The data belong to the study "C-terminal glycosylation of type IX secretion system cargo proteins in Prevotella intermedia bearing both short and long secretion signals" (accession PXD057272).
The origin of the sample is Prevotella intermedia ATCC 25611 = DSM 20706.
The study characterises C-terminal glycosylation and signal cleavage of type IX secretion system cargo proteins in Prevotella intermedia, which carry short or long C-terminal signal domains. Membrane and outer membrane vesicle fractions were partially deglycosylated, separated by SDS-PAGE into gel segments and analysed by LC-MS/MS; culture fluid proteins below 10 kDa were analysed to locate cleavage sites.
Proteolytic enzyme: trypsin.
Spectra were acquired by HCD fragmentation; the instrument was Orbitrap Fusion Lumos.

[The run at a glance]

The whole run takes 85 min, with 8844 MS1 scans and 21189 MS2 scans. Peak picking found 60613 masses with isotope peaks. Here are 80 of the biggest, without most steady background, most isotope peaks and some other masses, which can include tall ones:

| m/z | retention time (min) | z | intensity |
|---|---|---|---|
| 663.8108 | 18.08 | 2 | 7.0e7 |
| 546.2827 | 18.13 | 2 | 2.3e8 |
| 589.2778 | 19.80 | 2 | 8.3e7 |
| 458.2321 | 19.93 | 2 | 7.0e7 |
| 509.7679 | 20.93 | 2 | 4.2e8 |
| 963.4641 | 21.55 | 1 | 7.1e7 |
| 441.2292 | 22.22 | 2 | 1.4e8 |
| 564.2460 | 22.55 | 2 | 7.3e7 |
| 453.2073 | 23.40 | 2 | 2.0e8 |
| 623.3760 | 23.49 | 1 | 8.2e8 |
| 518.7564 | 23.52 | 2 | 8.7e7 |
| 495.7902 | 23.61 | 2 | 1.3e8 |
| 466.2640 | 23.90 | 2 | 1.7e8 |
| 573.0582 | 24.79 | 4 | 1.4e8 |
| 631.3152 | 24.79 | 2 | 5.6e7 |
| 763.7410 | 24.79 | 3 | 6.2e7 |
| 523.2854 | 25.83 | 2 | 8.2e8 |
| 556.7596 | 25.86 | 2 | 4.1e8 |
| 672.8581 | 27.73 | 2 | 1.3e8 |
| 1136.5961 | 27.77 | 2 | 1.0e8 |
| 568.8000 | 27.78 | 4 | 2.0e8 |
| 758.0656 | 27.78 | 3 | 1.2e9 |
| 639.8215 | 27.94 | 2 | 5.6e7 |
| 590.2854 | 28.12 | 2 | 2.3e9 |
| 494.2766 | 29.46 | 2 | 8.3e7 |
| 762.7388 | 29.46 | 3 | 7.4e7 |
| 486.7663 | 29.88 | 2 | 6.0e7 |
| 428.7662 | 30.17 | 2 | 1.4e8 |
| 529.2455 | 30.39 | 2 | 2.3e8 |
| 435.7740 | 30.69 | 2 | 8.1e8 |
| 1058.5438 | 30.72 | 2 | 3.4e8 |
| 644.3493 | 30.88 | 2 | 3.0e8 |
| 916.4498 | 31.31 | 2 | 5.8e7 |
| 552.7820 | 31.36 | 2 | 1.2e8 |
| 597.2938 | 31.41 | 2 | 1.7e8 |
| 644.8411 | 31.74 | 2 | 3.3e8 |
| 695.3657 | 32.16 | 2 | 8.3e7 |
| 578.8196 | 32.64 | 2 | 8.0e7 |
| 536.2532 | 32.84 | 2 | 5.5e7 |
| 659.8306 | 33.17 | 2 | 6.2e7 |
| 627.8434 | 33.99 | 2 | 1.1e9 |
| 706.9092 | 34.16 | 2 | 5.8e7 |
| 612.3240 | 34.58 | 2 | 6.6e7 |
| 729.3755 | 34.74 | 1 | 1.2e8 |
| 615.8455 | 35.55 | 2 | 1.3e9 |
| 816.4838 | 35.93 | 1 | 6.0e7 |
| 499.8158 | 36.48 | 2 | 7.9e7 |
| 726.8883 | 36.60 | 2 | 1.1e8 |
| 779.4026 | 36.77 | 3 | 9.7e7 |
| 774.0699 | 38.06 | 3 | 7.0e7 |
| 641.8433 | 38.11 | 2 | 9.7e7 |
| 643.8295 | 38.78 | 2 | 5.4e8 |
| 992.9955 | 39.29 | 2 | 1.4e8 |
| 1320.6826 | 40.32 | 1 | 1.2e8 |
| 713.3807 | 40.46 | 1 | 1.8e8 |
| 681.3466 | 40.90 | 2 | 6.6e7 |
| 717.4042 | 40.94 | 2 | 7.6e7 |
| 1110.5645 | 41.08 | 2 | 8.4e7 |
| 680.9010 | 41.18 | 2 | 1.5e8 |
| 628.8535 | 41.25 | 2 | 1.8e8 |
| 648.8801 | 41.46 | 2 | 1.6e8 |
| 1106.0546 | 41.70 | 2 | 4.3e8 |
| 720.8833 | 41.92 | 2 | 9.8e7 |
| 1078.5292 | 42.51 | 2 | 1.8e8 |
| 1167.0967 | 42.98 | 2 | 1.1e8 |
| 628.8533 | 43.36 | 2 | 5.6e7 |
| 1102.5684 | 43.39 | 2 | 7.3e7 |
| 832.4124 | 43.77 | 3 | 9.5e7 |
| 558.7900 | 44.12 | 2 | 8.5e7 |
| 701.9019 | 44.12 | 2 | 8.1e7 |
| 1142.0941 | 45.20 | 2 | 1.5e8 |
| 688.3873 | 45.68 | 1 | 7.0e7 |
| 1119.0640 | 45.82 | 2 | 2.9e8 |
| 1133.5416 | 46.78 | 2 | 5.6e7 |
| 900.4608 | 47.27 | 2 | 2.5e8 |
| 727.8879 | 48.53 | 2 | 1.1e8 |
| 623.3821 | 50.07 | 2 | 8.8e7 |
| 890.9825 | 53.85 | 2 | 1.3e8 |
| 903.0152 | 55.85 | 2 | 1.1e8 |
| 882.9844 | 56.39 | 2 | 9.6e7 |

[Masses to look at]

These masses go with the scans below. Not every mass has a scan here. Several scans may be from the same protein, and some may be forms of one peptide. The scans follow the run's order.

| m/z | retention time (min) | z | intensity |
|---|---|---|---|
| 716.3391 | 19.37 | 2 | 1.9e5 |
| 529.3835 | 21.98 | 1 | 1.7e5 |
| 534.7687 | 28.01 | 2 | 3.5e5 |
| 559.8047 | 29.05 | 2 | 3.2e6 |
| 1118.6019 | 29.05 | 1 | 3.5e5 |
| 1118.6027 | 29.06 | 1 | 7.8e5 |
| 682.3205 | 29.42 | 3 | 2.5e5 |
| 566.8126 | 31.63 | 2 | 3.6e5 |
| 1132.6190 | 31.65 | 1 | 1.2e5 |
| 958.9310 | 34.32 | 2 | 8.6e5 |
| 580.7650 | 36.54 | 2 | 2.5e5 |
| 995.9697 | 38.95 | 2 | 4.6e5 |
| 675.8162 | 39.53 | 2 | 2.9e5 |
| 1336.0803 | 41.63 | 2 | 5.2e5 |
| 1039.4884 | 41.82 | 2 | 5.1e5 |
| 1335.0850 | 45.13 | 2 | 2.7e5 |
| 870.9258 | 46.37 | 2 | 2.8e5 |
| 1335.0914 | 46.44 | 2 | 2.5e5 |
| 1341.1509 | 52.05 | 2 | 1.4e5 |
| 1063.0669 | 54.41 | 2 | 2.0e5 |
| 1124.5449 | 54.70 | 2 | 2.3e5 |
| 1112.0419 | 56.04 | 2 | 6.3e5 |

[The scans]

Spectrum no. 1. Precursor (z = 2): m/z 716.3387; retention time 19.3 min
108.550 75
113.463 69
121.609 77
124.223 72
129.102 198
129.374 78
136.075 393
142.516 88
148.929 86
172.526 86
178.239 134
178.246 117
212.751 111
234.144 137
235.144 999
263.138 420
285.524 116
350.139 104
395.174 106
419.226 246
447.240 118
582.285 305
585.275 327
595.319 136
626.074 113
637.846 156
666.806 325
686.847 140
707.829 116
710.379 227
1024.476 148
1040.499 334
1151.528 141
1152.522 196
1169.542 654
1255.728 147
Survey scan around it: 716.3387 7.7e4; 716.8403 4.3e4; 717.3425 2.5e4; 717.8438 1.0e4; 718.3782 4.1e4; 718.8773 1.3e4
Peptide: VYENTN(+0.98)KYGQSK
Certainty: 0.80
Could also be: VYEN(+0.98)TNKYGQSK, probability 0.15
Explained peaks (first sequence):
y2: 234.144
y4: 419.226
y5: 582.285
y6: 710.379
y9: 1040.499
y10: 1169.542
y10(2+): 585.275
y11(2+): 666.806
b2: 263.138
y1-H2O: 129.102
y10-H2O: 1151.528
y10-NH3: 1152.522
a2: 235.144
prec-NH3(2+): 707.829
imm. Y: 136.075

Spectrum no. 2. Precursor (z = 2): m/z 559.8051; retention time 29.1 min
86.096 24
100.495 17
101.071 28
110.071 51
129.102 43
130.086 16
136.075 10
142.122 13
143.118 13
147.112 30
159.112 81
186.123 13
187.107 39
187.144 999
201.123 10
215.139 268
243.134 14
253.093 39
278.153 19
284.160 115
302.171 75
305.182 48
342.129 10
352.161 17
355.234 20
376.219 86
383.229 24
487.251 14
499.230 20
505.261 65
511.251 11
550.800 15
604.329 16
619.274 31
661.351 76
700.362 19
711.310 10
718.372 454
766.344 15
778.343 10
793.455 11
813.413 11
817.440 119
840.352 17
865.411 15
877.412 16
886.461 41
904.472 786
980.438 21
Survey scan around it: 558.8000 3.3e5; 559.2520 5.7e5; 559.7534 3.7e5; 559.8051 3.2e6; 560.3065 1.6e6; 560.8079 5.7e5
Peptide: TISVGGVEAGTK
Certainty: 0.99
Explained peaks:
y1: 147.112
y3: 305.182
y4: 376.219
y5: 505.261
y6: 604.329
y7: 661.351
y8: 718.372
y9: 817.440
y10: 904.472
b2: 215.139
b3: 302.171
y1-H2O: 129.102
y1-NH3: 130.086
y5-H2O: 487.251
y8-H2O: 700.362
y10-H2O: 886.461
b3-H2O: 284.160
b4-H2O: 383.229
a2: 187.144
prec-H2O(2+): 550.800
int(SV-CO): 159.112
int(SV): 187.107
int(IS): 201.123
imm. L/I: 86.096

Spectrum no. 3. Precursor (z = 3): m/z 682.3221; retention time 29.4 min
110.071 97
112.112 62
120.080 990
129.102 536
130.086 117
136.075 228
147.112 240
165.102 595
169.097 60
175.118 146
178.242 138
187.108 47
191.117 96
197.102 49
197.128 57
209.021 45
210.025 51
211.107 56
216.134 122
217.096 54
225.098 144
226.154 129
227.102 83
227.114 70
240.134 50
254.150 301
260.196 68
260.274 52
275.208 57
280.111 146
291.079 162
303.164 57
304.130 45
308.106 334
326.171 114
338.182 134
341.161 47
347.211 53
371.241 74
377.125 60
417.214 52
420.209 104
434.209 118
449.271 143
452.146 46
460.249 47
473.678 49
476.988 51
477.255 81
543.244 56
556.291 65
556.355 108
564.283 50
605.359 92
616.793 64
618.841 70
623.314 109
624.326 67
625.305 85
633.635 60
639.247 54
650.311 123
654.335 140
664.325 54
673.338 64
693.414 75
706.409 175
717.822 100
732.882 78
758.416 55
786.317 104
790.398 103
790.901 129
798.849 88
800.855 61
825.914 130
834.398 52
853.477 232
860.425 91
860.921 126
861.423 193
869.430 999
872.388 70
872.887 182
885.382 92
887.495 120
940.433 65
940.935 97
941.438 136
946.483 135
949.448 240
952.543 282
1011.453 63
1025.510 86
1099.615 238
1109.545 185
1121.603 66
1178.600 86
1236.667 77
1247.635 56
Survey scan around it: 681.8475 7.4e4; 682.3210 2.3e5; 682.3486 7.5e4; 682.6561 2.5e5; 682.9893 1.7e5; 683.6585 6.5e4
Peptide: FC(+57.02)SADNNHFVFTGVSSKK
Certainty: 0.99
Explained peaks:
y1: 147.112
y2: 275.208
y4: 449.271
y6: 605.359
y7: 706.409
y8: 853.477
y9: 952.543
y10: 1099.615
y11: 1236.667
y11(2+): 618.841
y13(2+): 732.882
y14(2+): 790.398
y15(2+): 825.914
y16(2+): 869.430
y17(2+): 949.448
b2: 308.106
b8(2+): 473.678
b14(2+): 798.849
y1-H2O: 129.102
y1-NH3: 130.086
y4-H2O(2+): 216.134
y16-H2O(2+): 860.425
y16-NH3(2+): 860.921
y17-H2O(2+): 940.433
b3-H2O: 377.125
a2: 280.111
int(VS-H2O): 169.097
int(VS): 187.108
int(SSK): 303.164
imm. H: 110.071
imm. F: 120.080
y14(2+)+i: 790.901
y16-NH3(2+)+i: 861.423
y17-H2O(2+)+i: 940.935
y17-H2O(2+)+2i: 941.438

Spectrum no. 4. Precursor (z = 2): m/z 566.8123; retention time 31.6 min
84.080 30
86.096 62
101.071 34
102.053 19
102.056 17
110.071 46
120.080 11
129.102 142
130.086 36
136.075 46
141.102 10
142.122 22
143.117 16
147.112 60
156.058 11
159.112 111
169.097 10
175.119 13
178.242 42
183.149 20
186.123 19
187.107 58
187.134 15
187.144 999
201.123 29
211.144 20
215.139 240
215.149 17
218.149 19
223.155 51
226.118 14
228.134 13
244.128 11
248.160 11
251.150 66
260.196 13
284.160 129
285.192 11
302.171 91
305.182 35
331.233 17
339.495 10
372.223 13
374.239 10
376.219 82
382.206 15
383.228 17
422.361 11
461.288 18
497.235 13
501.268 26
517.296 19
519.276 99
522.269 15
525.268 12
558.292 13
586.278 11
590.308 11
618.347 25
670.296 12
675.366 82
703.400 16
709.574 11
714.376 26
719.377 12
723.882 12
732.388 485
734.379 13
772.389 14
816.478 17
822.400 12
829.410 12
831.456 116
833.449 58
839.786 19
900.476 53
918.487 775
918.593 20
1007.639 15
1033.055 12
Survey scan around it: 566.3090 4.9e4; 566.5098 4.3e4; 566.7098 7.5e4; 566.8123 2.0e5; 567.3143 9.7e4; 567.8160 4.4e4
Compared with scan 2, the neutral mass is about 14.01 Da heavier. Recurring here: that scan's b2, b3, y1, y3 and y4. Moved by the same mass: scan 2's y5 to 519.276, y6 to 618.347, y7 to 675.366, y8 to 732.388, y9 to 831.456.
Peptide: TISVGGVE(+14.02)AGTK
Certainty: 0.90
Explained peaks:
y1: 147.112
y2: 248.160
y3: 305.182
y4: 376.219
y5: 519.276
y6: 618.347
y7: 675.366
y8: 732.388
y9: 831.456
y10: 918.487
b2: 215.139
b3: 302.171
y1-H2O: 129.102
y1-NH3: 130.086
y5-H2O: 501.268
y8-H2O: 714.376
y10-H2O: 900.476
b3-H2O: 284.160
b4-H2O: 383.228
a2: 187.144
int(SV-CO): 159.112
int(SV-H2O): 169.097
int(SV): 187.107
int(IS): 201.123
int(SVG-H2O): 226.118
int(SVG): 244.128
imm. K-NH3: 84.080
imm. L/I: 86.096

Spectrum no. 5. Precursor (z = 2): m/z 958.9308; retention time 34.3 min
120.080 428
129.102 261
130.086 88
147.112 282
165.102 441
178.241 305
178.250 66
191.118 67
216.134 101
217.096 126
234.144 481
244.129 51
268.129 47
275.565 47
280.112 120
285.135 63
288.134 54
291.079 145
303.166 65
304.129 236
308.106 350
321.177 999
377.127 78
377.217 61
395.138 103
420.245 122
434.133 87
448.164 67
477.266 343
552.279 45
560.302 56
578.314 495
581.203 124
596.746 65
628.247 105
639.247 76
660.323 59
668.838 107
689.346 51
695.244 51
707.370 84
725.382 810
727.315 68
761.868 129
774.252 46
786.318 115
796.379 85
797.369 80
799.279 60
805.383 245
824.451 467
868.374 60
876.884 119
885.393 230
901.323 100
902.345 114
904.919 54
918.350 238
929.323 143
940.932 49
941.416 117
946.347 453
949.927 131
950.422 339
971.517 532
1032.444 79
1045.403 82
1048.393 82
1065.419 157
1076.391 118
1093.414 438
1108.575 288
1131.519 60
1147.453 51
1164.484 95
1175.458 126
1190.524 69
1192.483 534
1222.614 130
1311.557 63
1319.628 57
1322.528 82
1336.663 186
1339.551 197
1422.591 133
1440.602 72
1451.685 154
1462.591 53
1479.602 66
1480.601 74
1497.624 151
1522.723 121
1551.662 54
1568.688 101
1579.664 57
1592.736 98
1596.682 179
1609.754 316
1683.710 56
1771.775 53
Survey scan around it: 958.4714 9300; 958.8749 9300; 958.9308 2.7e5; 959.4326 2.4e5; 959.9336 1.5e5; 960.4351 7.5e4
Against scan 3, the neutral mass is about 128.10 Da lighter. Shared peaks include that scan's b2 and y1. Shifted by that mass: that scan's y4 to 321.177 (y3 here), y6 to 477.266 (y5 here), y7 to 578.314 (y6 here), y8 to 725.382 (y7 here), y9 to 824.451 (y8 here).
Peptide: FC(+57.02)SADNNHFVFTGVSSK
Certainty: 0.99
Explained peaks:
y1: 147.112
y2: 234.144
y3: 321.177
y4: 420.245
y5: 477.266
y6: 578.314
y7: 725.382
y8: 824.451
y9: 971.517
y10: 1108.575
y11: 1222.614
y12: 1336.663
y12(2+): 668.838
y13: 1451.685
y14: 1522.723
y14(2+): 761.868
y15: 1609.754
y15(2+): 805.383
y16(2+): 885.393
b2: 308.106
b3: 395.138
b5: 581.203
b6: 695.244
b8: 946.347
b9: 1093.414
b10: 1192.483
b10(2+): 596.746
b11: 1339.551
b12: 1440.602
b13: 1497.624
b14: 1596.682
b15: 1683.710
y1-H2O: 129.102
y1-NH3: 130.086
y2-H2O: 216.134
y3-H2O: 303.166
y6-H2O: 560.302
y7-H2O: 707.370
y12-NH3: 1319.628
y12-NH3(2+): 660.323
y15-NH3: 1592.736
y15-H2O(2+): 796.379
b3-H2O: 377.127
b4-H2O: 448.164
b8-NH3: 929.323
b9-NH3: 1076.391
b10-NH3: 1175.458
b11-NH3: 1322.528
b12-H2O: 1422.591
b13-H2O: 1479.602
b13-NH3: 1480.601
b14-NH3: 1579.664
a2: 280.112
a8: 918.350
a9: 1065.419
a10: 1164.484
a11: 1311.557
a14: 1568.688
prec-H2O(2+): 949.927
prec-NH3(2+): 950.422
int(GVS): 244.129
int(HF): 285.135
int(C(+57.02)SAD): 434.133
imm. F: 120.080

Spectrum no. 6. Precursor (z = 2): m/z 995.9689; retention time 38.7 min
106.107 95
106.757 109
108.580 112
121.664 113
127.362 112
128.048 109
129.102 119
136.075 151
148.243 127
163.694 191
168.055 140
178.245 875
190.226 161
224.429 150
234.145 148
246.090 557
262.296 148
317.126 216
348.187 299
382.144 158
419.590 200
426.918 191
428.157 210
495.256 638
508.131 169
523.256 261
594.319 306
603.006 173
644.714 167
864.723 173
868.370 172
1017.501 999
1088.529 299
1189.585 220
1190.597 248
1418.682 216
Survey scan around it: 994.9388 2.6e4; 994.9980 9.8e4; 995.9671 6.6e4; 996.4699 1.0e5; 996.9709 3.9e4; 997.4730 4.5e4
Peptide: MNAQGAQTTAPYYVFNSK
Certainty: 0.99
Explained peaks:
y2: 234.145
y3: 348.187
y4: 495.256
y5: 594.319
y8: 1017.501
y9: 1088.529
y10: 1189.585
y12: 1418.682
b2: 246.090
b3: 317.126
y1-H2O: 129.102
b4-NH3: 428.157
int(PYYV): 523.256
imm. Y: 136.075
y10+i: 1190.597

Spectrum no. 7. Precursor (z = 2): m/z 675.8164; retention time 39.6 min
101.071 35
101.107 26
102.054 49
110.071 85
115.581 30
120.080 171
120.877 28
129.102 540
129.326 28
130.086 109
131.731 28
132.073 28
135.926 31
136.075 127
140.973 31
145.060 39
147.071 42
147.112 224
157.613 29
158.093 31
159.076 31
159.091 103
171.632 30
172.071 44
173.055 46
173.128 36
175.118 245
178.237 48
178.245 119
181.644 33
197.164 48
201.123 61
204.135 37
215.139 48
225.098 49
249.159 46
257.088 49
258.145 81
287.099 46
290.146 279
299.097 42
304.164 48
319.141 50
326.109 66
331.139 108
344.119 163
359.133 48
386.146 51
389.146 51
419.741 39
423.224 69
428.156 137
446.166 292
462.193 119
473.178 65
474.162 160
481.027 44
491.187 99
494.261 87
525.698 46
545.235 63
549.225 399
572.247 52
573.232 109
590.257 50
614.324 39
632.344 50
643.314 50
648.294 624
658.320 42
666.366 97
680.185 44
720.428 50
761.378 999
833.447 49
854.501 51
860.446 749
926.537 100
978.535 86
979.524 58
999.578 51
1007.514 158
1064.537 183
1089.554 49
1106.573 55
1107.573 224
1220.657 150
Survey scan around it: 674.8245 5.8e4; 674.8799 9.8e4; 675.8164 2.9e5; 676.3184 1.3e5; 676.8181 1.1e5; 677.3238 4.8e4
Peptide: DGNGFVIVSGDDR
Certainty: 0.99
Explained peaks:
y1: 175.118
y2: 290.146
y4: 462.193
y5: 549.225
y6: 648.294
y7: 761.378
y8: 860.446
y9: 1007.514
y10: 1064.537
b2: 173.055
b3: 287.099
b4: 344.119
b5: 491.187
b6: 590.257
y1-NH3: 158.093
b4-H2O: 326.109
b5-H2O: 473.178
b5-NH3: 474.162
b6-H2O: 572.247
b6-NH3: 573.232
a2: 145.060
int(GN): 172.071
int(GFV): 304.164
int(NGF): 319.141
imm. F: 120.080

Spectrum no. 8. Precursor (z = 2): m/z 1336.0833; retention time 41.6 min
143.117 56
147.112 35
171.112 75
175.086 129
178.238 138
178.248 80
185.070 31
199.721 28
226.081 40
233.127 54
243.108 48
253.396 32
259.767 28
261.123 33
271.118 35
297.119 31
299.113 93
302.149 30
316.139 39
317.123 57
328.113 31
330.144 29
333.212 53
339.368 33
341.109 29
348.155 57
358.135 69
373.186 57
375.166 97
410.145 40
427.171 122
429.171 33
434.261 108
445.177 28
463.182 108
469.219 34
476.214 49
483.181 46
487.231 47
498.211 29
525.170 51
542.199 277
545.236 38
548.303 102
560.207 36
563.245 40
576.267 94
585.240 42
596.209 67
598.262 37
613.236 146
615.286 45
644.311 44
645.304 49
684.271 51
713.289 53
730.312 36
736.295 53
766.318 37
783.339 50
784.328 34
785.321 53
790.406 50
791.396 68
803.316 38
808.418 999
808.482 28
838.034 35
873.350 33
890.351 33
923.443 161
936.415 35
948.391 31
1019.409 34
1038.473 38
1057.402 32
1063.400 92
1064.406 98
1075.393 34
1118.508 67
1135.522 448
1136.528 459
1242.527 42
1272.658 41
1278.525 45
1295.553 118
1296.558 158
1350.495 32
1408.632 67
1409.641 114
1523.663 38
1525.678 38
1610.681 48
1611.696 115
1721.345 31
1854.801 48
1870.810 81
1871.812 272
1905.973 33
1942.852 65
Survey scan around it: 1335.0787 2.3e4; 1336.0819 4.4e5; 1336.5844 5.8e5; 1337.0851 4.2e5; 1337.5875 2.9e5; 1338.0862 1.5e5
Peptide: AVW(+15.99)NQDAPYSDLC(+57.02)PDDPYNTSVK
Certainty: 0.90
Explained peaks:
y1: 147.112
y3: 333.212
y4: 434.261
y5: 548.303
y7: 808.418
y8: 923.443
y9: 1038.473
y10: 1135.522
y11: 1295.553
y12: 1408.632
y13: 1523.663
y14: 1610.681
y16: 1870.810
b2: 171.112
b3: 373.186
b4: 487.231
b5: 615.286
b6: 730.312
y7-H2O: 790.406
y7-NH3: 791.396
y11-NH3: 1278.525
b4-H2O: 469.219
b5-NH3: 598.262
b6-NH3: 713.289
b7-H2O: 783.339
b7-NH3: 784.328
a2: 143.117
int(PDD): 328.113
int(PYS-H2O): 330.144
int(PYS): 348.155
int(NQD): 358.135
int(PYN): 375.166
int(NQDA): 429.171
int(PYSD): 463.182
int(PYNT): 476.214
int(W(+15.99)NQD): 560.207
int(PYNTS): 563.245
int(PYSDL): 576.267
int(PYSDLC(+57.02)): 736.295
y10+i: 1136.528
y11+i: 1296.558
y12+i: 1409.641

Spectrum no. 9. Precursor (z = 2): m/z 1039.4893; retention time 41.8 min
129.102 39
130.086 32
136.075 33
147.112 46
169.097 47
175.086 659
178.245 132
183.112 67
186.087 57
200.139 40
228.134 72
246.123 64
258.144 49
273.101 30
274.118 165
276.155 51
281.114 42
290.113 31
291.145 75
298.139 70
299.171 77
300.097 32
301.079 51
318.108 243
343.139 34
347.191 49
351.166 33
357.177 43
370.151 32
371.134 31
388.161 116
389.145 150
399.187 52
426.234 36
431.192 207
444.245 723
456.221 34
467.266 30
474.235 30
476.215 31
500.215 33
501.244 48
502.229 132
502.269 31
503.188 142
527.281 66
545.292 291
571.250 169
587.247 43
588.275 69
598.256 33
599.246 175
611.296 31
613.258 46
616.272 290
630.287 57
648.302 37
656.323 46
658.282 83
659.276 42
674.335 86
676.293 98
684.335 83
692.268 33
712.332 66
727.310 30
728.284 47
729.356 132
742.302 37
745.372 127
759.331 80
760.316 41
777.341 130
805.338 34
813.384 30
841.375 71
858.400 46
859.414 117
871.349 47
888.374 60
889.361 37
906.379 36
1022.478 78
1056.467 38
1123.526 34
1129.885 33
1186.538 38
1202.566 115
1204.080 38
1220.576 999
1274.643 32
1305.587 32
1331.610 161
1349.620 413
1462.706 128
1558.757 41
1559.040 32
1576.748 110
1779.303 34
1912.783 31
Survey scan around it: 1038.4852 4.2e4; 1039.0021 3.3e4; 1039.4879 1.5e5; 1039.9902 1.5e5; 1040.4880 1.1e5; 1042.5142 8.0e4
Peptide: IDW(+15.99)ANIEPTYNAETPAEK
Certainty: 0.75
Could also be: something unlisted, probability 0.25
Explained peaks:
y1: 147.112
y2: 276.155
y3: 347.191
y4: 444.245
y5: 545.292
y6: 674.335
y7: 745.372
y8: 859.414
y9: 1022.478
y10: 1123.526
y11: 1220.576
y12: 1349.620
y13: 1462.706
y14: 1576.748
b3: 431.192
b4: 502.229
b5: 616.272
b6: 729.356
b7: 858.400
y1-H2O: 129.102
y1-NH3: 130.086
y2-H2O: 258.144
y4-H2O: 426.234
y5-H2O: 527.281
y6-H2O: 656.323
y11-H2O: 1202.566
y12-H2O: 1331.610
b5-H2O: 598.256
b5-NH3: 599.246
b6-NH3: 712.332
b7-NH3: 841.375
a4: 474.235
a5: 588.275
int(PA): 169.097
int(AN): 186.087
int(NI-CO): 200.139
int(NI): 228.134
int(W(+15.99)A-CO): 246.123
int(W(+15.99)A): 274.118
int(DW(+15.99)-CO): 290.113
int(PAE): 298.139
int(ANI): 299.171
int(DW(+15.99)): 318.108
int(NIE): 357.177
int(W(+15.99)AN): 388.161
int(DW(+15.99)A): 389.145
int(AETP): 399.187
int(PTYN): 476.215
int(W(+15.99)ANI): 501.244
int(DW(+15.99)AN): 503.188
int(PTYNAE): 676.293
imm. Y: 136.075

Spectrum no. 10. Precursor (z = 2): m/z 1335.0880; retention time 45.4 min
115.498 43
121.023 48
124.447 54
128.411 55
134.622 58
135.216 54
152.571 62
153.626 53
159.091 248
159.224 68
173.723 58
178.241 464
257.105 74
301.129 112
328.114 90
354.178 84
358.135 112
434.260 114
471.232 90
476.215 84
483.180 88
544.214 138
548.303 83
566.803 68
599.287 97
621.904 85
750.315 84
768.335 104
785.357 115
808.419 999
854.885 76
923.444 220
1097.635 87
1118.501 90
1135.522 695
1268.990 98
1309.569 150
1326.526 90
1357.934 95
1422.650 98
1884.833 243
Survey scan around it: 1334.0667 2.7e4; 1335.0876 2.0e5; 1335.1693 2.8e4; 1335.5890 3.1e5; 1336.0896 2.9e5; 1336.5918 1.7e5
Peptide: AVWNQDAPYSDLC(+71.04)PDDPYNTSVK
Certainty: 0.40
Could also be: something unlisted, probability 0.60
Explained peaks:
y4: 434.260
y5: 548.303
y7: 808.419
y8: 923.444
y10: 1135.522
y11: 1309.569
y12: 1422.650
y16: 1884.833
b4: 471.232
b5: 599.287
b7: 785.357
y10-NH3: 1118.501
b7-NH3: 768.335
int(WN): 301.129
int(PDD): 328.114
int(NQD): 358.135
int(PYNT): 476.215
int(WNQD): 544.214
int(PYSDLC(+71.04)): 750.315
imm. W: 159.091

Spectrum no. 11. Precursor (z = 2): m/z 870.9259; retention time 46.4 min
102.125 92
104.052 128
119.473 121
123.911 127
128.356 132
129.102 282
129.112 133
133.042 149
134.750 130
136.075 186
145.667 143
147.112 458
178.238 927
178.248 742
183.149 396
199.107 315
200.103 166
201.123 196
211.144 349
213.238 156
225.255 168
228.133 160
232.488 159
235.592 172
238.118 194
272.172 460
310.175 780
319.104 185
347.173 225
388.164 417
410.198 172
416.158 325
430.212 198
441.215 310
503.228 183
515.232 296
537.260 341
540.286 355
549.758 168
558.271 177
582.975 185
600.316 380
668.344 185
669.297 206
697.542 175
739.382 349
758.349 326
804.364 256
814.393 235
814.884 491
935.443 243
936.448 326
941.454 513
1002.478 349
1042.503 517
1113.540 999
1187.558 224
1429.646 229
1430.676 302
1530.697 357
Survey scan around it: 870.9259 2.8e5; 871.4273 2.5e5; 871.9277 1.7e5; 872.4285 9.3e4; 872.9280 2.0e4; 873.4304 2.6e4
Peptide: LPTGC(+57.02)VATAMAQVMYK
Certainty: 0.99
Explained peaks:
y1: 147.112
y2: 310.175
y3: 441.215
y4: 540.286
y5: 668.344
y6: 739.382
y8: 941.454
y9: 1042.503
y10: 1113.540
y13: 1429.646
y14: 1530.697
y15(2+): 814.393
b2: 211.144
b10: 1002.478
y1-H2O: 129.102
a2: 183.149
int(TGC(+57.02)): 319.104
int(GC(+57.02)VA): 388.164
int(PTGC(+57.02)): 416.158
int(MAQV): 430.212
imm. M: 104.052
imm. C(cam): 133.042
imm. Y: 136.075

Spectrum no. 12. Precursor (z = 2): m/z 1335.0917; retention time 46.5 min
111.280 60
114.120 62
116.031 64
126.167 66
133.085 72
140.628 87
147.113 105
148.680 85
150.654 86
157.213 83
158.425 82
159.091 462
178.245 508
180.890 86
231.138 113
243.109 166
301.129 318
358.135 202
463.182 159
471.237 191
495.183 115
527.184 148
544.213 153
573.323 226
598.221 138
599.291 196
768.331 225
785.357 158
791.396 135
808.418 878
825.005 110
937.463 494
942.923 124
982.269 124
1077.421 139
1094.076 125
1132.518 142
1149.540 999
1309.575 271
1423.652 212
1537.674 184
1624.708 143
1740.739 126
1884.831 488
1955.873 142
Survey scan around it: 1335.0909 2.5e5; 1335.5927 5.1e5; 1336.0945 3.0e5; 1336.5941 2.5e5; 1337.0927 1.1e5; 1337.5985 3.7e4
Peptide: no confident match

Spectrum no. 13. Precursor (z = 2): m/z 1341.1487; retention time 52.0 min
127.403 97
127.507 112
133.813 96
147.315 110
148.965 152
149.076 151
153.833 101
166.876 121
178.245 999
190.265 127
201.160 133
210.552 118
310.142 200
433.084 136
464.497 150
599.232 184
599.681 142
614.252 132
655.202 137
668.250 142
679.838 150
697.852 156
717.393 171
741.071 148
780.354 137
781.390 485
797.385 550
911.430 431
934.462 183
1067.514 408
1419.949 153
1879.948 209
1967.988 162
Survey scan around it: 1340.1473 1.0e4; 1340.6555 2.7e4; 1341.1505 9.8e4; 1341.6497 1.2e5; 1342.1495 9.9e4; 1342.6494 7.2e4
Peptide: IENDGSVSPVSDISTLGVNPNYLM(+31.99)K
Certainty: 0.30
Could also be: something unlisted, probability 0.70
Explained peaks:
y2: 310.142
y6: 797.385
y7: 911.430
y9: 1067.514
y17: 1879.948
y6-NH3: 780.354
b6-NH3: 599.232

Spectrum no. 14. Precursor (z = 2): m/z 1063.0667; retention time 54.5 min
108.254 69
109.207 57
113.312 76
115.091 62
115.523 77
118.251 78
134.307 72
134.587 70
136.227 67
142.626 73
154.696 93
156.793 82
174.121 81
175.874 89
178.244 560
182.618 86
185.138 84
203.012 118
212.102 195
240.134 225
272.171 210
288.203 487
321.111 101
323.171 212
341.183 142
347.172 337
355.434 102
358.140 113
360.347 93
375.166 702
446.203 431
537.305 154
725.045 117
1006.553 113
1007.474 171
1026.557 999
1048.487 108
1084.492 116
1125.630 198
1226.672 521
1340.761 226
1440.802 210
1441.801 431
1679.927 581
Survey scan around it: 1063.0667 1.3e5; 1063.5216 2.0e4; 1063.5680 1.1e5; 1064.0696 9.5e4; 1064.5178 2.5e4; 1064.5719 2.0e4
Peptide: (+26.02)-QGYAPAATVTVPAEAVAVDLR
Certainty: 0.40
Could also be: something unlisted, probability 0.60
Explained peaks:
y2: 288.203
y14: 1440.802
y17: 1679.927
b2: 212.102
b3: 375.166
b4: 446.203
b3-NH3: 358.140
a3: 347.172
int(APA): 240.134
int(PAAT): 341.183

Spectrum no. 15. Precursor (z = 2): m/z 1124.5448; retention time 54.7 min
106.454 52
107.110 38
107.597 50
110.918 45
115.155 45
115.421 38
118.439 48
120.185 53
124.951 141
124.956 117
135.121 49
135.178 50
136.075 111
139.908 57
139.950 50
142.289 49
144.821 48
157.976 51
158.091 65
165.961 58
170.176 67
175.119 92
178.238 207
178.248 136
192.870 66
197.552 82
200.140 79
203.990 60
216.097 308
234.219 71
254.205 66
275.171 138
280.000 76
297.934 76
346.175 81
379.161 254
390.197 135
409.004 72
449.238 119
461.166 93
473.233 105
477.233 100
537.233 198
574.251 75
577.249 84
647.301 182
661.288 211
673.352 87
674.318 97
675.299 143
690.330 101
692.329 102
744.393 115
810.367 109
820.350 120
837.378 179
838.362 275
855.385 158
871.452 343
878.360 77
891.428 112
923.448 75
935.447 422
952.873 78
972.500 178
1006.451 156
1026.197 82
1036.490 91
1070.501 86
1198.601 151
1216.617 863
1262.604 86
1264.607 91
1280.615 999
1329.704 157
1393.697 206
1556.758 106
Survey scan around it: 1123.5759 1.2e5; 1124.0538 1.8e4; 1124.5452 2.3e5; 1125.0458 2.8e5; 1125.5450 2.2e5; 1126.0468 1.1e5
Peptide: no peptide assigned

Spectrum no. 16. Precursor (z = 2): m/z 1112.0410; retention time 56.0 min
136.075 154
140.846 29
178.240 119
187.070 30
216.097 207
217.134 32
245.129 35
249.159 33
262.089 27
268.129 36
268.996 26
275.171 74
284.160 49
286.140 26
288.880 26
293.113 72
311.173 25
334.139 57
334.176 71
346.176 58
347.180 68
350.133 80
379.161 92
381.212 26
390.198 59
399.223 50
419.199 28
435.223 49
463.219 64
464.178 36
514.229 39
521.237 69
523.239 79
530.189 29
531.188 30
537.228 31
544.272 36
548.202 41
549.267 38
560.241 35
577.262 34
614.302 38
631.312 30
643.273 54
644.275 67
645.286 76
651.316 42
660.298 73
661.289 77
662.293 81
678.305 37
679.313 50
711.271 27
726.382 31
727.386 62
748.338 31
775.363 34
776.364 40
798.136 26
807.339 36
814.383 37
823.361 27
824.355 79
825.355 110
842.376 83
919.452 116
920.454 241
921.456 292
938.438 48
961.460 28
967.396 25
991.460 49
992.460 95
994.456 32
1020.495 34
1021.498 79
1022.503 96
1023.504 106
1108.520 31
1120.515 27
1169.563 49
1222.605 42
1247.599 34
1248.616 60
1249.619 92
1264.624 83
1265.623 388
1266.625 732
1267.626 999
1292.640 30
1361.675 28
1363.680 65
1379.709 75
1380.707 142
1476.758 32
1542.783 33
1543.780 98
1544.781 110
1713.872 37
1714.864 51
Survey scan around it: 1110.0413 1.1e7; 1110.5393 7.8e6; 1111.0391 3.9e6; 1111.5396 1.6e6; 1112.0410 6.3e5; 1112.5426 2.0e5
Peptide: TNYEGLYIPFTPSSIM(+15.99)DGAK as its M+3 isotope
Certainty: 0.40
Could also be: TNYEGLYIPFTP(+15.99)SSIMDGAK as its M+3 isotope, probability 0.05; something unlisted, probability 0.55
Explained peaks (first sequence):
y3: 275.171
y4: 390.198
y5: 537.228
y11: 1169.563
y12: 1266.625
y13: 1379.709
y17(2+): 921.456
b2: 216.097
b3: 379.161
b6: 678.305
y8-NH3: 807.339
y12-H2O: 1248.616
y13-H2O: 1361.675
y18-NH3(2+): 994.456
b5-NH3: 548.202
b6-H2O: 660.298
b6-NH3: 661.289
b7-H2O: 823.361
b7-NH3: 824.355
int(TPS-H2O): 268.129
int(TPS): 286.140
int(GLY): 334.176
int(PFT): 346.176
int(YEG): 350.133
int(YEGL): 463.219
int(NYEG): 464.178
imm. Y: 136.075
b6-NH3+i: 662.293
b6+i: 679.313
b7-NH3+i: 825.355
y12-H2O+i: 1249.619
y12+i: 1267.626
y13+i: 1380.707

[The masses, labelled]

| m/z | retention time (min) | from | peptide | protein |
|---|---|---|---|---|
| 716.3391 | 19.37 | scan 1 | VYENTN(+0.98)KYGQSK (site uncertain) | Trypsin (A0A2G9IF22) |
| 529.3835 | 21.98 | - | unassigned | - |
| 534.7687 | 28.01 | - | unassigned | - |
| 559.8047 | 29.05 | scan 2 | TISVGGVEAGTK | Trypsin (A0A2G9IF22) |
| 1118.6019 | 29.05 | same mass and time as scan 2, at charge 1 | TISVGGVEAGTK | Trypsin (A0A2G9IF22) |
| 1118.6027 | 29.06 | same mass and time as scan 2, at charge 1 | TISVGGVEAGTK | Trypsin (A0A2G9IF22) |
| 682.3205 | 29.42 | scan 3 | FC(+57.02)SADNNHFVFTGVSSKK | a variant or close relative of Trypsin (A0A2G9IF22) |
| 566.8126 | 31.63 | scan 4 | TISVGGVE(+14.02)AGTK | Trypsin (A0A2G9IF22) |
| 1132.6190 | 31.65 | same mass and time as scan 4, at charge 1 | TISVGGVE(+14.02)AGTK | Trypsin (A0A2G9IF22) |
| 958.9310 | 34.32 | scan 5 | FC(+57.02)SADNNHFVFTGVSSK | a variant or close relative of Trypsin (A0A2G9IF22) |
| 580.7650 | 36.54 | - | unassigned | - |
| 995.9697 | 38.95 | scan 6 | MNAQGAQTTAPYYVFNSK | Trypsin (A0A2G9IF22) |
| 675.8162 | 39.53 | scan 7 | DGNGFVIVSGDDR | Trypsin (A0A2G9IF22) |
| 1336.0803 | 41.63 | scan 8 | AVW(+15.99)NQDAPYSDLC(+57.02)PDDPYNTSVK | Trypsin (A0A2G9IF22) |
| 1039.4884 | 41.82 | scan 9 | IDW(+15.99)ANIEPTYNAETPAEK (uncertain) | Trypsin (A0A2G9IF22), if the peptide is right |
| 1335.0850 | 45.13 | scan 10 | AVWNQDAPYSDLC(+71.04)PDDPYNTSVK (only a guess) | Trypsin (A0A2G9IF22), if the peptide is right |
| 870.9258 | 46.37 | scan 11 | LPTGC(+57.02)VATAMAQVMYK | Trypsin (A0A2G9IF22) |
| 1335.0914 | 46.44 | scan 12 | unassigned | - |
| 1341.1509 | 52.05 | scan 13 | IENDGSVSPVSDISTLGVNPNYLM(+31.99)K (only a guess) | a variant or close relative of Trypsin (A0A2G9IF22), if the peptide is right |
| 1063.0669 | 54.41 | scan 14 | (+26.02)-QGYAPAATVTVPAEAVAVDLR (only a guess) | a variant or close relative of Trypsin (A0A2G9IF22), if the peptide is right |
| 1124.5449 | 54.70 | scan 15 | unassigned | - |
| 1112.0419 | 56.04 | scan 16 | TNYEGLYIPFTPSSIM(+15.99)DGAK as its M+3 isotope (only a guess) | a variant or close relative of Trypsin (A0A2G9IF22), if the peptide is right |

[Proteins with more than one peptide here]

- Scans 1, 2, 3, 4, 5, 6, 7, 8 and 11: 8 peptides of Trypsin (CUC04_01350, A0A2G9IF22) or of its close relatives. Scans 9, 10, 13, 14 and 16 may belong here too.